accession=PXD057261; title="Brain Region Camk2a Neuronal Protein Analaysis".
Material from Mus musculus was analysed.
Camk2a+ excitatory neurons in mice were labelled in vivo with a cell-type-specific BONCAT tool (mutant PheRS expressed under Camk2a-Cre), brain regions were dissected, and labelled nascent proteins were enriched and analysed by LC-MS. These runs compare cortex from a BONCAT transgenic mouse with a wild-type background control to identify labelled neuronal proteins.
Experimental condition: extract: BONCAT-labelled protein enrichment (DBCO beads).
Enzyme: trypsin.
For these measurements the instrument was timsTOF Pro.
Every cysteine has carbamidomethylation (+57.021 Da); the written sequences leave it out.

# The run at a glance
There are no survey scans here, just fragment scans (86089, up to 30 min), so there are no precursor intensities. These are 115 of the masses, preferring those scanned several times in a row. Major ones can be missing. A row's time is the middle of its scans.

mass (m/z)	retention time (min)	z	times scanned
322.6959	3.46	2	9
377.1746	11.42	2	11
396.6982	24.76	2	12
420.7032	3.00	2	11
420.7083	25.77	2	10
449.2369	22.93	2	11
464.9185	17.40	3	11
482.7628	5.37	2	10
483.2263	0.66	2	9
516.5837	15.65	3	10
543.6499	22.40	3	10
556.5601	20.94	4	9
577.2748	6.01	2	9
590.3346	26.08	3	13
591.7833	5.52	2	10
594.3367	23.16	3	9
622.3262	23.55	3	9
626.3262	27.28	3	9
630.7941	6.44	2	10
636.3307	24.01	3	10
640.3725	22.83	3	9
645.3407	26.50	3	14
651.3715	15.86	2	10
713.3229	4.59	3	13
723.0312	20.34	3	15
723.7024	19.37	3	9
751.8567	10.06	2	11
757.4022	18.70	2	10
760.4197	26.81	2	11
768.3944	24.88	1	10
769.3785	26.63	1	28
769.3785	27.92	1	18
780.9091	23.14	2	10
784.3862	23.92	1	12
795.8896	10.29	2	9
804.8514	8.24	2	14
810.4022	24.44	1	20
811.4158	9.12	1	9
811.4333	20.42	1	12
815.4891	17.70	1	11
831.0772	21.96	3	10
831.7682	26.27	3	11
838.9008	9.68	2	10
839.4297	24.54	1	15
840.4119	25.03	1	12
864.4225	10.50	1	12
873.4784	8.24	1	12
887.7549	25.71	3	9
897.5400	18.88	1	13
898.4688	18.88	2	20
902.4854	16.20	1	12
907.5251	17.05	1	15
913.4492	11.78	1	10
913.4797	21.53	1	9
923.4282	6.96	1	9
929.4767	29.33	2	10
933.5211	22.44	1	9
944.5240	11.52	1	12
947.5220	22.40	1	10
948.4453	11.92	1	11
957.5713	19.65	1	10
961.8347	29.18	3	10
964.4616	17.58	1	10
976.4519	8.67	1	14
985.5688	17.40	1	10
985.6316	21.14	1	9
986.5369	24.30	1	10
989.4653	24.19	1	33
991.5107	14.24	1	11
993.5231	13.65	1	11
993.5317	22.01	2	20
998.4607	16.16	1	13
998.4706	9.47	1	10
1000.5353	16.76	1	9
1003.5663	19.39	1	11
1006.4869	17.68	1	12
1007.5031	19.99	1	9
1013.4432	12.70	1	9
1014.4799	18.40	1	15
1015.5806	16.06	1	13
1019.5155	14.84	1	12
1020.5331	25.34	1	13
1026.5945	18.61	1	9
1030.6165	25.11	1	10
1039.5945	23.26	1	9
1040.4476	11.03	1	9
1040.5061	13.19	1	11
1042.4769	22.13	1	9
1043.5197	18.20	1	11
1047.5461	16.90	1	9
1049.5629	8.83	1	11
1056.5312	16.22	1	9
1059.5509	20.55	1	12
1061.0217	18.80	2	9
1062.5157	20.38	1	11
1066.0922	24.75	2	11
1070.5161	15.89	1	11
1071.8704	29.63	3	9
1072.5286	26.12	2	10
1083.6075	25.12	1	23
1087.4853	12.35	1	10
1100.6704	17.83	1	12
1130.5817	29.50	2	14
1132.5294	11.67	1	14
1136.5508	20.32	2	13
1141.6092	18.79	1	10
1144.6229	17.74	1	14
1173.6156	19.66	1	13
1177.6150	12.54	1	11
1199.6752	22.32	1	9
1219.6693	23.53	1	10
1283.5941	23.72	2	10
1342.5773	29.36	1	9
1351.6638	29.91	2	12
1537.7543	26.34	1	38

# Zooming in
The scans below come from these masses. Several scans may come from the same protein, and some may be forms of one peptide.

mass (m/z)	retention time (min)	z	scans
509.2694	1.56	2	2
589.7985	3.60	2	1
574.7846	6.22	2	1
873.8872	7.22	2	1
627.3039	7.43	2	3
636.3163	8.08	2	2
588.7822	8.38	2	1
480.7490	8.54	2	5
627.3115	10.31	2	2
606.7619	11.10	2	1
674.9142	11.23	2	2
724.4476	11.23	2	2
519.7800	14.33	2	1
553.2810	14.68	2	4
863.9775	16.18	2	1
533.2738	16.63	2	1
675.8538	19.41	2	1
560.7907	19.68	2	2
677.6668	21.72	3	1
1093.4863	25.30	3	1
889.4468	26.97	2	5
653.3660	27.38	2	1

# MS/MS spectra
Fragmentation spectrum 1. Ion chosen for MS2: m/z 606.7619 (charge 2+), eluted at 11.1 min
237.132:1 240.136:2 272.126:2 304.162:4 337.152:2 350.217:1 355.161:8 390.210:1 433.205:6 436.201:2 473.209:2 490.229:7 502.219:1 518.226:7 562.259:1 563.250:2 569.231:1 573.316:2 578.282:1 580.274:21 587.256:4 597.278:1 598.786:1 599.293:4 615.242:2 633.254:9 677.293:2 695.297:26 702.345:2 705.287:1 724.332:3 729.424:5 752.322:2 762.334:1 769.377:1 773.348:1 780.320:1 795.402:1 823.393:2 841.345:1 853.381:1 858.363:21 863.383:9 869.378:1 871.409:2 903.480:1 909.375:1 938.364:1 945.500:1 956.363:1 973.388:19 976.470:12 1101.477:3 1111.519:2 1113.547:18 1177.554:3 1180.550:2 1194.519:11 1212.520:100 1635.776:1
Identified fragments: y2 +ER at 304.16, y3 +E at 433.21, y4 +F at 580.27, y5 +D at 695.30, y6 +Y at 858.36, y7 +D at 973.39, y8 +K at 1101.48, b2 +(-17.03)-QK at 240.14, b3 +D at 355.16, b4 +Y at 518.23, b5 +D at 633.25, b6 +F at 780.32, b7 +E at 909.38, y4-18 at 562.26, y4-17 at 563.25, y5-18 at 677.29, y6-17 at 841.35, y7-17 at 956.36, b3-18 at 337.15, b5-18 at 615.24, a4 at 490.23, a6 at 752.32, precursor at 1212.52
Leading candidate: (-17.03)-QKDYDFEER 0.99
Protein: Zinc finger matrin-type protein 2 (Zmat2, Q9CPW7)

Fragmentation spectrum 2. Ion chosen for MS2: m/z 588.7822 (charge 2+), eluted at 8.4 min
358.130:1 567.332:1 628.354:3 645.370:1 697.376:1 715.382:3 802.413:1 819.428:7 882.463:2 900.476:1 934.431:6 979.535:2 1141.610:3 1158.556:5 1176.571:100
Identified fragments: y6 at 645.37, y8 +SS at 819.43, b3 +(+27.99)-VDD at 358.13, y6-17 at 628.35, y7-17 at 715.38, y8-17 at 802.41
Leading candidate: (+27.99)-VDDSSGSIGRR 0.40
Protein: Glycine--tRNA ligase (Gars1, Q9CZD3), if the peptide is right

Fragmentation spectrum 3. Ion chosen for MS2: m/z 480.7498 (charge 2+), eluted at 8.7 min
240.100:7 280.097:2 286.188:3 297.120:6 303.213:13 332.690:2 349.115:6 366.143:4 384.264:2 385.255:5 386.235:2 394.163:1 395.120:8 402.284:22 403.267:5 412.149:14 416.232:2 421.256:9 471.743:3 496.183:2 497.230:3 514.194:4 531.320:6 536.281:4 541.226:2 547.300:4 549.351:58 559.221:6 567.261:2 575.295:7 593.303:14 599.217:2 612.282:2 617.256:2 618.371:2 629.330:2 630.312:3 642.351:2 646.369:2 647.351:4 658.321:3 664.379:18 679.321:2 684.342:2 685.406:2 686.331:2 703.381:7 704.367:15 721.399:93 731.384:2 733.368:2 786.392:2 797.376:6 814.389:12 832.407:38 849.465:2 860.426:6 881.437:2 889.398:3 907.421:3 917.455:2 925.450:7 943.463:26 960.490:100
Identified fragments: y2 +RK at 303.21, y3 +V at 402.28, y4 +F at 549.35, y5 +D at 664.38, y5(2+) at 332.69, y6 +G at 721.40, y7 +Q at 849.47, b2 +(-17.03)-QQ at 240.10, b3 +G at 297.12, b4 +D at 412.15, b5 +F at 559.22, b7 +VR at 814.39, y2-17 at 286.19, y3-17 at 385.26, y5-18 at 646.37, y5-17 at 647.35, y6-18 at 703.38, y6-17 at 704.37, y7-18(2+) at 416.23, b3-17 at 280.10, b4-17 at 395.12, a7 at 786.39, precursor-18(2+) at 471.74, precursor at 960.49
Leading candidate: (-17.03)-QQGDFVRK 0.99
Protein: Glycine--tRNA ligase (Gars1, Q9CZD3)

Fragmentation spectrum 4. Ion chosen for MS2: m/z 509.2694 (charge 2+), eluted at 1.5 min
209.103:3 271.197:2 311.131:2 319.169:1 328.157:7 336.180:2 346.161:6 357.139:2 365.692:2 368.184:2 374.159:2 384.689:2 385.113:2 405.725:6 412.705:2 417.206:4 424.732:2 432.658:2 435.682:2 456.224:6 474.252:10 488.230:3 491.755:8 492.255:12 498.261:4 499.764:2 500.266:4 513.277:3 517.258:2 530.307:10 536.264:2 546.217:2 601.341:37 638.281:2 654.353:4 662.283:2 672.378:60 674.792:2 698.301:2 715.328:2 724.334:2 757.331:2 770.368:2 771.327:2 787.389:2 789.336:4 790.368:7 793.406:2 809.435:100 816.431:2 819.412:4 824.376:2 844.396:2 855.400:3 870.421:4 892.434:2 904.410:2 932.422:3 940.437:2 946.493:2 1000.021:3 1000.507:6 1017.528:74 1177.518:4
Identified fragments: y5 at 530.31, y6 +A at 601.34, y7 +A at 672.38, y8 +H at 809.44, y9 +H at 946.49, b2 +AH at 209.10, b3 +H at 346.16, b5 +AA at 488.23, y5-17 at 513.28, precursor-18(2+) at 500.27, precursor at 1017.53
Leading candidate: AHHAAGQAVR 0.99
Protein: CLIP-associating protein 2 (Clasp2, Q8BRT1)

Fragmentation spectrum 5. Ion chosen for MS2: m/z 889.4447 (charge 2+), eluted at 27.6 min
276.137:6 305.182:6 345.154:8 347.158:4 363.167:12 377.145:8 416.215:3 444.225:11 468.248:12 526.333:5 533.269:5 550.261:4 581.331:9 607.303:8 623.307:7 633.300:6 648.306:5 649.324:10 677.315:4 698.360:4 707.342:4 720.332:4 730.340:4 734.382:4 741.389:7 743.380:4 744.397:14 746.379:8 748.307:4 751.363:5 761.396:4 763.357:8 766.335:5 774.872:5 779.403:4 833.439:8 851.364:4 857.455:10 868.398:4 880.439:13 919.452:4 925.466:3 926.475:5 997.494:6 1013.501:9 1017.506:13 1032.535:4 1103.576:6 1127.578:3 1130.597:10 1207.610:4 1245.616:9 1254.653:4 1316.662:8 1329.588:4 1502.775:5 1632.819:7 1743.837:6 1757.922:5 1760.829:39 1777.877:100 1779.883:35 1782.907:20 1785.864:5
Identified fragments: y3 +SAK at 305.18, y4 +Y at 468.25, y5 +L at 581.33, y6 +Y at 744.40, y8 +CL at 1017.51, y9 +L at 1130.60, y10 +D at 1245.62, y10(2+) at 623.31, y11 +A at 1316.66, y13 +SV at 1502.78, b2 +FQ at 276.14, b3 +S at 363.17, b5 +VA at 533.27, b6 +D at 648.31, b7 +L at 761.40, b3-18 at 345.15, b4-18 at 444.23, b7-18 at 743.38, precursor-18(2+) at 880.44
Leading candidate: FQSVADLCLYLYSAK 0.99
Protein: Glycine--tRNA ligase (Gars1, Q9CZD3)

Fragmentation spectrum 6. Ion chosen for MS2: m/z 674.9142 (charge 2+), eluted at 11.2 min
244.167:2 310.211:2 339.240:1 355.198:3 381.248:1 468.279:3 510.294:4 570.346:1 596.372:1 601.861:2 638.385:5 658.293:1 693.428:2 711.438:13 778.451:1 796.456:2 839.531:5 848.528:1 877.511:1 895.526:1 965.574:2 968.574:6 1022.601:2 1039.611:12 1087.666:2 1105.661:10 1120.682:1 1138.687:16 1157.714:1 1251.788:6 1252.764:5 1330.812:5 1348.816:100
Identified fragments: y2 +PK at 244.17, y6 at 711.44, y7 +K at 839.53, y8 +E at 968.57, y9 +A at 1039.61, y10 +V at 1138.69, y11 +L at 1251.79, b3 +PLV at 310.21, b4 +A at 381.25, b5 +E at 510.29, b6 +K at 638.39, b8 +PL at 848.53, b10 +KE at 1105.66, b11(2+) +P at 601.86, y3-18 at 355.20, y5-18 at 596.37, y6-18 at 693.43, y9-17 at 1022.60, y10-18 at 1120.68, b10-18 at 1087.67, precursor at 1348.82, int KPL at 339.24, int EKPL at 468.28
Leading candidate: PLVAEKPLKEPK 0.99
Protein: Glycine--tRNA ligase (Gars1, Q9CZD3)

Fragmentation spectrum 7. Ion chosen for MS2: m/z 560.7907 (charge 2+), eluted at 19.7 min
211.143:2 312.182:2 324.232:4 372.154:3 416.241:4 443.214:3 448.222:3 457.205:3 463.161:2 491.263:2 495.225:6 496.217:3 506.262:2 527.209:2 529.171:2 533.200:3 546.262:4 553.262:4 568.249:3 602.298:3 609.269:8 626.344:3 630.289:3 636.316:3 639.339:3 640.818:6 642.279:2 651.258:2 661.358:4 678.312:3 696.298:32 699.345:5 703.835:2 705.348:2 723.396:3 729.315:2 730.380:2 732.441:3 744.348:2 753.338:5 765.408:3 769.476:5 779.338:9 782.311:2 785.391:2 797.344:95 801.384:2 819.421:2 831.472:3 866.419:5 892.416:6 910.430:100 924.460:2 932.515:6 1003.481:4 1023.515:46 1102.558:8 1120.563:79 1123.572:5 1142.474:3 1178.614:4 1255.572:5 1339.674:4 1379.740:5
Identified fragments: y4 at 495.23, y5 +N at 609.27, y6 +S at 696.30, y7 +T at 797.34, y8 +I at 910.43, y9 +L at 1023.52, b2 +PL at 211.14, b3 +I at 324.23, b6 +TSN at 626.34, y7-18 at 779.34, y8-18 at 892.42, precursor at 1120.56, int TSNC at 463.16
Leading candidate: PLITSNCTSK 0.99
Protein: CLIP-associating protein 2 (Clasp2, Q8BRT1)

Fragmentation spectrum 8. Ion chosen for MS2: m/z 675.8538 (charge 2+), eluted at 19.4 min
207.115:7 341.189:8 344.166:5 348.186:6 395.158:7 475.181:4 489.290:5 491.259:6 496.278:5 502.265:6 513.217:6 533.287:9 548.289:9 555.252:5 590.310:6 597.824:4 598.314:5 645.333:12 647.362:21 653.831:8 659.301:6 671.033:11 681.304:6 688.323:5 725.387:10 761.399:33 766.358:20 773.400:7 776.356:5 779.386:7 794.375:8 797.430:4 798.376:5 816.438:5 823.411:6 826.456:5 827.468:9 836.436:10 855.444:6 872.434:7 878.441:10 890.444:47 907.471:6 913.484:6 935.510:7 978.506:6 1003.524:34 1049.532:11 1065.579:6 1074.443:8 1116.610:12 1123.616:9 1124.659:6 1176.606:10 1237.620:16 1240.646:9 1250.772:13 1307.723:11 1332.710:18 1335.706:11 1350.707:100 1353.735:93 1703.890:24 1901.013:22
Identified fragments: y4 at 491.26, y6 +GV at 647.36, y7 +N at 761.40, y8 +E at 890.44, y9 +L at 1003.52, y9(2+) at 502.27, y10 +L at 1116.61, b3 +AYL at 348.19, b5 +LE at 590.31, y8-18 at 872.43, a2 at 207.12, precursor at 1350.71
Leading candidate: AYLLENGVCIAK 0.99
Protein: Regulating synaptic membrane exocytosis protein 4 (Rims4, P60191)

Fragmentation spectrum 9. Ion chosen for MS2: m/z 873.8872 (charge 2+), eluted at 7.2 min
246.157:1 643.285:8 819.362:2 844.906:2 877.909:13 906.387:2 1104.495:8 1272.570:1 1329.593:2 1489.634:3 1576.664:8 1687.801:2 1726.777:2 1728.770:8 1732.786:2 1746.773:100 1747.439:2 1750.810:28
Identified fragments: y2 +AR at 246.16, y8 at 819.36, y9 +S at 906.39, y11 +PT at 1104.50, y14 +GPA at 1329.59, y15 +C at 1489.63, y16 +S at 1576.66, b7 at 643.29, b14 at 1272.57, precursor at 1746.77
Leading candidate: VASCGPAPTSGSAENDAR 0.90
Protein: Rap guanine nucleotide exchange factor 5 (Rapgef5, Q8C0Q9)

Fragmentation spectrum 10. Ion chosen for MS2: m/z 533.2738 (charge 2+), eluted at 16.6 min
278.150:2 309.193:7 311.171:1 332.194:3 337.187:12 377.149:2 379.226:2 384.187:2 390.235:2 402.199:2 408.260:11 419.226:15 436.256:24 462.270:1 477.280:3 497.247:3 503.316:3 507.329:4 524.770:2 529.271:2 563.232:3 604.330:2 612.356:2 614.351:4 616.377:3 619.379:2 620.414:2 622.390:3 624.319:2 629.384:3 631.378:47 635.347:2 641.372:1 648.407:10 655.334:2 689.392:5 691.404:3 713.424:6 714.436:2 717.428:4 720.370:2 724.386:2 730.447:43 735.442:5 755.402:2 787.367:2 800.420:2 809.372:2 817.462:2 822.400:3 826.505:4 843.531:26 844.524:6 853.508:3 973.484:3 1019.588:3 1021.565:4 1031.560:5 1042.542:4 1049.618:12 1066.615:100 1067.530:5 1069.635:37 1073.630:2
Identified fragments: y3 +KDK at 390.24, y4 +L at 503.32, y5 +W at 689.39, y6 +Q at 817.46, b3 +(+27.99)-GYQ at 377.15, b4 +W at 563.23, y6-17 at 800.42, b6-17 at 787.37
Leading candidate: (+27.99)-GYQWLKDK 0.30
Protein: Voltage-gated potassium channel subunit beta-2 (Kcnab2, P62482), if the peptide is right

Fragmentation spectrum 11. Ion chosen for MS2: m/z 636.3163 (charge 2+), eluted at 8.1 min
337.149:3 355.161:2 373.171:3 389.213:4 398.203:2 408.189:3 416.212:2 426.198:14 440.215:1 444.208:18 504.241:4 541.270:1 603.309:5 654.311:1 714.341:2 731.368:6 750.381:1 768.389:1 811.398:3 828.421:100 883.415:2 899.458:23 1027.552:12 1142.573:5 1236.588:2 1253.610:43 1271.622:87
Identified fragments: y3 +VDR at 389.21, y4 +D at 504.24, y5 +V at 603.31, y6 +Q at 731.37, y7 +P at 828.42, y8 +A at 899.46, y9 +K at 1027.55, y10 +D at 1142.57, b3 +EDK at 373.17, b4 +A at 444.21, b7 +PQV at 768.39, b8 +D at 883.42, y6-17 at 714.34, y7-17 at 811.40, b3-18 at 355.16, b4-18 at 426.20, b7-18 at 750.38, a4 at 416.21, precursor at 1271.62, int PQVD at 440.22, int PQVDVD at 654.31
Leading candidate: EDKAPQVDVDR 0.99
Protein: Glycine--tRNA ligase (Gars1, Q9CZD3)

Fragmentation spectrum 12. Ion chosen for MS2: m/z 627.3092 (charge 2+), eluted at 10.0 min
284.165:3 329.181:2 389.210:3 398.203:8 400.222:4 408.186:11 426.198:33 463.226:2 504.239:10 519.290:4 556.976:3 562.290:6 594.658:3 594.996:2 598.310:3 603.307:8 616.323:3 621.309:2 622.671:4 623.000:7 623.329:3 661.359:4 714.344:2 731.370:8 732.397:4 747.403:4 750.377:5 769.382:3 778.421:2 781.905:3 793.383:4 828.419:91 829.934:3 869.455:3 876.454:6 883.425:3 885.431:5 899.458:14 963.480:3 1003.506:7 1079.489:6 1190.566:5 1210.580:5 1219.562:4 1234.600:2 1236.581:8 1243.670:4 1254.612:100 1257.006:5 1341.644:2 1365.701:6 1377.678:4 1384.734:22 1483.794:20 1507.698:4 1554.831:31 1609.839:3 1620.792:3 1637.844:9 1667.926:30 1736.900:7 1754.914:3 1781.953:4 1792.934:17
Against scan 11, this peptide measures about 18.01 Da lighter. Recurring here: that scan's y3, y4, y5, y6, y7 and y8. Moved by the same mass: scan 11's b4 to 426.20, b7 to 750.38.
Identified fragments: y3 +VDR at 389.21, y4 +D at 504.24, y5 +V at 603.31, y6 +Q at 731.37, y7 +P at 828.42, y8 +A at 899.46, b4 at 426.20, b7 +PQV at 750.38, b10 +DVD at 1079.49, y6-17 at 714.34, b4-18 at 408.19, a4 at 398.20
Leading candidate: (-18.01)-EDKAPQVDVDR 0.55
Protein: Glycine--tRNA ligase (Gars1, Q9CZD3), if the peptide is right

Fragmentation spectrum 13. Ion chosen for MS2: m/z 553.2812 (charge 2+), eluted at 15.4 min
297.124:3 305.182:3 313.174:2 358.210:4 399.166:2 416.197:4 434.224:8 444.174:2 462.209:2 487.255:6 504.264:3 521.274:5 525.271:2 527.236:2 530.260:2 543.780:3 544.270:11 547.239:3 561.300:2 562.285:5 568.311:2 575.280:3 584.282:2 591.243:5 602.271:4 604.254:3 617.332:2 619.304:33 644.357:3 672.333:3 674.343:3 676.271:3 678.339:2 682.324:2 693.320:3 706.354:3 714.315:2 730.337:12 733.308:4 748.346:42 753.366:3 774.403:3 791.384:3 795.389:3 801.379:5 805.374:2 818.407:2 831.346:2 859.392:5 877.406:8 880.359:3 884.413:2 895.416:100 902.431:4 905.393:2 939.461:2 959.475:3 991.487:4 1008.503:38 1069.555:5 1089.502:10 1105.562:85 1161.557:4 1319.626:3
Identified fragments: y3 +TGK at 305.18, y4 +E at 434.22, y5 +Q at 562.29, y6 +G at 619.30, y7 +E at 748.35, y8 +F at 895.42, y9 +L at 1008.50, b3 +PLF at 358.21, b4 +E at 487.26, b5 +G at 544.27, b6 +Q at 672.33, b7 +E at 801.38, b8 +T at 902.43, y6-17 at 602.27, y7-18 at 730.34, y8-18 at 877.41, b8-18 at 884.41, int EGQE at 444.17
Leading candidate: PLFEGQETGK 0.99
Protein: Glycine--tRNA ligase (Gars1, Q9CZD3)

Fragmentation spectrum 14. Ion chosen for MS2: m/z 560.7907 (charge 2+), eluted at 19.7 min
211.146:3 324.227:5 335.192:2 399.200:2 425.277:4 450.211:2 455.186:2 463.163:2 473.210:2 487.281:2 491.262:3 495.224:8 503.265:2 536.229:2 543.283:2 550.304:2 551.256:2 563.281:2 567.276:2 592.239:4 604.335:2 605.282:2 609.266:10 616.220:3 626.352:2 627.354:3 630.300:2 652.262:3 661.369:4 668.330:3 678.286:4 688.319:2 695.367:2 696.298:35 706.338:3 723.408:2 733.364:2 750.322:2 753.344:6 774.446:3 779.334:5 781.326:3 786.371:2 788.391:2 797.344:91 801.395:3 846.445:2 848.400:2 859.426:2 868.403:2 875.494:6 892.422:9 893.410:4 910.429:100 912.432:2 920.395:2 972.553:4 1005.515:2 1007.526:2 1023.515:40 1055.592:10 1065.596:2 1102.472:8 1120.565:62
Same precursor as scan 7 and at about the same time. Recurring here: that scan's b3, b6, y4, y5, y6, y7, y8 and y9.
Identified fragments: y3 +TSK at 335.19, y4 +C at 495.22, y5 +N at 609.27, y6 +S at 696.30, y7 +T at 797.34, y8 +I at 910.43, y9 +L at 1023.52, b2 +PL at 211.15, b3 +I at 324.23, b4 +T at 425.28, b6 +SN at 626.35, b7 +C at 786.37, y5-17 at 592.24, y6-18 at 678.29, y7-18 at 779.33, y8-18 at 892.42, y8-17 at 893.41, y9-18 at 1005.52, precursor at 1120.57, int TSNC at 463.16
Leading candidate: PLITSNCTSK 0.99
Protein: CLIP-associating protein 2 (Clasp2, Q8BRT1)

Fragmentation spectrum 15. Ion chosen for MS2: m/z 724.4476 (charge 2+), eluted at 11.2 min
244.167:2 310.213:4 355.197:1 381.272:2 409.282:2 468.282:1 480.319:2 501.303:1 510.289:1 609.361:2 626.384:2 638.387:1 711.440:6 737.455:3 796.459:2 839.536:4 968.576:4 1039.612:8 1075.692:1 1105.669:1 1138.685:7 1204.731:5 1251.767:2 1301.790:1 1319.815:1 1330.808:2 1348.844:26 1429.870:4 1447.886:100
Relative to scan 6, this peptide measures about 99.07 Da heavier. Shared peaks include that scan's y2, y6, y7, y8, y9, y10 and y11. Moved by the same mass: that scan's b3 to 409.28 (b4 here), b4 to 480.32 (b5 here), b5 to 609.36 (b6 here), b6 to 737.46 (b7 here), b10 to 1204.73 (b11 here).
Identified fragments: y2 +PK at 244.17, y4 +KE at 501.30, y6 +PL at 711.44, y7 +K at 839.54, y8 +E at 968.58, y9 +A at 1039.61, y10 +V at 1138.69, y11 +L at 1251.77, y11(2+) at 626.38, b3 +VPL at 310.21, b4 +V at 409.28, b5 +A at 480.32, b6 +E at 609.36, b7 +K at 737.46, b10 +PLK at 1075.69, b11 +E at 1204.73, b12 +P at 1301.79, y3-18 at 355.20, y12-18 at 1330.81, precursor at 1447.89, int EKPL at 468.28, int PLVAE at 510.29, int PLVAEK at 638.39
Leading candidate: VPLVAEKPLKEPK 0.99
Protein: Glycine--tRNA ligase (Gars1, Q9CZD3)

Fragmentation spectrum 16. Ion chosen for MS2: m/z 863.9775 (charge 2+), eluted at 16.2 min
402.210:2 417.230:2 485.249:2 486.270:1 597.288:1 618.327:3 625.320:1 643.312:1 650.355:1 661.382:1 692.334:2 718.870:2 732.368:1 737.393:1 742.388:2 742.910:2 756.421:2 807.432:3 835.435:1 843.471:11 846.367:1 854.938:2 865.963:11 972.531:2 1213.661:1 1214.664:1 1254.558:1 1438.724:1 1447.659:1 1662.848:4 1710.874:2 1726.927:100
Identified fragments: y5 at 618.33, y7 +PK at 843.47, y8(2+) +Q at 486.27, y10 +EL at 1213.66, y13(2+) +SIA at 742.91, y14(2+) +E at 807.43, b7 at 756.42, b13(2+) at 742.39, b6-18 at 625.32, y10 M+1 at 1214.66
Leading candidate: IESIAELQPKPYNPK 0.99
Protein: SLIT and NTRK-like protein 5 (Slitrk5, Q810B7)

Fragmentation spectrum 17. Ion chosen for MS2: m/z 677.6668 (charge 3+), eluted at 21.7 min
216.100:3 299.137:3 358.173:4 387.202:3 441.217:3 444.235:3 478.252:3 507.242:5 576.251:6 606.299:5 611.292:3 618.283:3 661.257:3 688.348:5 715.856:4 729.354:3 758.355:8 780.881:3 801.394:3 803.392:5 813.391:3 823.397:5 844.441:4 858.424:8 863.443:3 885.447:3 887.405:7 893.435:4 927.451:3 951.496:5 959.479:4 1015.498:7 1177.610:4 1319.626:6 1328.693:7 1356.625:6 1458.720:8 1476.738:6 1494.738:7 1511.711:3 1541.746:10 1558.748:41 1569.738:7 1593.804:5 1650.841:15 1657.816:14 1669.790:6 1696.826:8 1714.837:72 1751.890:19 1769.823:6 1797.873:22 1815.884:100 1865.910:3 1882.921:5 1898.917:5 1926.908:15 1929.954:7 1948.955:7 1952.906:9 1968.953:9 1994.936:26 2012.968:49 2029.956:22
Identified fragments: none made
Leading candidate: no reliable match

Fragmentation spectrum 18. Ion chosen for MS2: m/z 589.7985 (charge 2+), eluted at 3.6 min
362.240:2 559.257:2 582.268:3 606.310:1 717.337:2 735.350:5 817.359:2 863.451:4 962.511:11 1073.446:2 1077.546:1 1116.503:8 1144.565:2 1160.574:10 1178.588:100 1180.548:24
Identified fragments: y3 +KSK at 362.24, y5 +ED at 606.31, y6 +E at 735.35, y7 +K at 863.45, y8 +V at 962.51, y9 +D at 1077.55, b7 at 817.36, y6-18 at 717.34, precursor at 1178.59
Leading candidate: TDVKEEDKSK 0.99
Protein: Histone deacetylase 2 (Hdac2, P70288)

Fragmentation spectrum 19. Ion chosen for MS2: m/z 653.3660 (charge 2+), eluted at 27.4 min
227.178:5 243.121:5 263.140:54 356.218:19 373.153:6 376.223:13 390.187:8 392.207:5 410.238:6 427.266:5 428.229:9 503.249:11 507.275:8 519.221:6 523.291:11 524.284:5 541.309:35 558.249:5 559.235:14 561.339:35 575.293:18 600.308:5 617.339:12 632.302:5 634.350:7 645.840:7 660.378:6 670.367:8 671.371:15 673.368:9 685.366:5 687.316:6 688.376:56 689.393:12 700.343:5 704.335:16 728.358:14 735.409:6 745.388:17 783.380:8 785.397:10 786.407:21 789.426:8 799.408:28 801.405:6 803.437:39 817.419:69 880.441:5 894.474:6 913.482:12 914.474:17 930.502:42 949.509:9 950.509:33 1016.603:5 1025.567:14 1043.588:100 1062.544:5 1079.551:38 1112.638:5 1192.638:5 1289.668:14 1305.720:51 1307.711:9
Identified fragments: y2 +PF at 263.14, y3 +L at 376.22, y5 +GK at 561.34, y6 +Q at 689.39, y7 +N at 803.44, y8 +F at 950.51, y9 +E at 1079.55, y10 +L at 1192.64, b2 +LL at 227.18, b3 +E at 356.22, b6 +FNQ at 745.39, b8 +GK at 930.50, b9 +L at 1043.59, y7-17 at 786.41, b5-17 at 600.31, b6-17 at 728.36, b8-17 at 913.48, precursor at 1305.72, int QGKL at 427.27, int EFNQ at 519.22
Leading candidate: LLEFNQGKLPF 0.99
Protein: Glycine--tRNA ligase (Gars1, Q9CZD3)

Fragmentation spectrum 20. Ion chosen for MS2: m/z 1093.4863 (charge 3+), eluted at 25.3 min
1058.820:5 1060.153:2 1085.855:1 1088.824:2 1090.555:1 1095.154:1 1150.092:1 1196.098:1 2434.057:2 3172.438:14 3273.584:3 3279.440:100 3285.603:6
Identified fragments: none made
Leading candidate: not identified

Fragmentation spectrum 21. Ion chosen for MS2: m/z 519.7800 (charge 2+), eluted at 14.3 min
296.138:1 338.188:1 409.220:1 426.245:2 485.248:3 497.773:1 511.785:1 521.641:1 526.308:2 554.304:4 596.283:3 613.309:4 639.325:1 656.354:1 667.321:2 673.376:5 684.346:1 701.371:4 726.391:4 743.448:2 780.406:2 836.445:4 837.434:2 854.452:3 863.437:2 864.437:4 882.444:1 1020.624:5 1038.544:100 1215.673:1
Identified fragments: y3 +FYR at 485.25, y4 +Q at 613.31, y5 +L at 726.39, y6 +Q at 854.45, b3 +(+27.99)-RQL at 426.25, b4 +Q at 554.30, b5 +F at 701.37, b6 +Y at 864.44, y4-17 at 596.28, y6-17 at 837.43, b2-17 at 296.14, b3-17 at 409.22, b5-17 at 684.35, a4 at 526.31, a5 at 673.38, a6 at 836.45, precursor at 1038.54
Leading candidate: (+27.99)-RQLQFYR 0.85
Protein: Voltage-gated potassium channel subunit beta-2 (Kcnab2, P62482)

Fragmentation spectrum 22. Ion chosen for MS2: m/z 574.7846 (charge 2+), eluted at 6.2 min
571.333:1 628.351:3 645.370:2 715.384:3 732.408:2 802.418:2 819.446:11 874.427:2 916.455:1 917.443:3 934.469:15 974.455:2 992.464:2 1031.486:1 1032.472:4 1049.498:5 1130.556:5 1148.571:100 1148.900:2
Identified fragments: y6 at 645.37, y7 +S at 732.41, y8 +S at 819.45, y9 +D at 934.47, y10 +D at 1049.50, b10 at 974.46, y5-17 at 571.33, y6-17 at 628.35, y7-17 at 715.38, y8-17 at 802.42, y9-18 at 916.46, y9-17 at 917.44, y10-18 at 1031.49, y10-17 at 1032.47, precursor at 1148.57
Leading candidate: VDDSSGSIGRR 0.99
Protein: Glycine--tRNA ligase (Gars1, Q9CZD3)

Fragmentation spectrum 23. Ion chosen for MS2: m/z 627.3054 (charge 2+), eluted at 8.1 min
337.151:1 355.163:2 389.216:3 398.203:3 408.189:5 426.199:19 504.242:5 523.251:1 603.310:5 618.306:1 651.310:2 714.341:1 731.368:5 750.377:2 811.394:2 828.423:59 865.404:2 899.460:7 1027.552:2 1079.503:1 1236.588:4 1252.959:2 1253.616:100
Compared with scan 11, the neutral mass is about 18.02 Da lighter. Shared peaks include scan 11's y3, y4, y5, y6, y7, y8 and y9. Moved by the same mass: that scan's b7 to 750.38, b8 to 865.40.
Identified fragments: y3 +VDR at 389.22, y4 +D at 504.24, y5 +V at 603.31, y6 +Q at 731.37, y7 +P at 828.42, y8 +A at 899.46, y9 +K at 1027.55, b3 +(-18.01)-EDK at 355.16, b4 +A at 426.20, b5 +P at 523.25, b6 +Q at 651.31, b7 +V at 750.38, b8 +D at 865.40, b10 +VD at 1079.50, y6-17 at 714.34, y7-17 at 811.39, b3-18 at 337.15, b4-18 at 408.19, a4 at 398.20, precursor-18(2+) at 618.31, precursor at 1253.62
Leading candidate: (-18.01)-EDKAPQVDVDR 0.70
Protein: Glycine--tRNA ligase (Gars1, Q9CZD3), if the peptide is right

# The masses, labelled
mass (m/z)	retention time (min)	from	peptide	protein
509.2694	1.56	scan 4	AHHAAGQAVR	Clasp2
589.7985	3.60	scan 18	TDVKEEDKSK	Hdac2
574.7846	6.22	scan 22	VDDSSGSIGRR	Gars1
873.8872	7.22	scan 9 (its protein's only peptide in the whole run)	VASCGPAPTSGSAENDAR	Rapgef5 (rests on one peptide)
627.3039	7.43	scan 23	(-18.01)-EDKAPQVDVDR (uncertain)	Gars1, if the peptide is right
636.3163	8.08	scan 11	EDKAPQVDVDR	Gars1
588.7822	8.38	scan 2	(+27.99)-VDDSSGSIGRR (only a guess)	Gars1, if the peptide is right
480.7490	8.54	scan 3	(-17.03)-QQGDFVRK	Gars1
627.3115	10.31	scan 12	(-18.01)-EDKAPQVDVDR (uncertain)	Gars1, if the peptide is right
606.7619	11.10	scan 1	(-17.03)-QKDYDFEER	Zmat2
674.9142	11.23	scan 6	PLVAEKPLKEPK	Gars1
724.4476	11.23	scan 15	VPLVAEKPLKEPK	Gars1
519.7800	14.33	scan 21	(+27.99)-RQLQFYR	Kcnab2
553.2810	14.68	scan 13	PLFEGQETGK	Gars1
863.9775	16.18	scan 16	IESIAELQPKPYNPK	Slitrk5
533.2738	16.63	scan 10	(+27.99)-GYQWLKDK (only a guess)	Kcnab2, if the peptide is right
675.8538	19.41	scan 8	AYLLENGVCIAK	Rims4
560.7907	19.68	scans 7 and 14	PLITSNCTSK	Clasp2
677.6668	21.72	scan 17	unknown	-
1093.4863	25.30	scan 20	unknown	-
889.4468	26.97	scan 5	FQSVADLCLYLYSAK	Gars1
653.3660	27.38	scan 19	LLEFNQGKLPF	Gars1

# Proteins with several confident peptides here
- Scans 3, 5, 6, 11, 13, 15, 19 and 22: 8 peptides of Glycine--tRNA ligase (Gars1, Q9CZD3). These scans cover residues 63-70, 73-83, 301-311, 355-369, 468-480, 637-647 and 714-723 of its 729 residues. Scans 2, 12 and 23 may belong here too.
- Scans 4, 7 and 14: 2 peptides of CLIP-associating protein 2 (Clasp2, Q8BRT1). These scans cover residues 221-230 and 388-397 of its 1286 residues.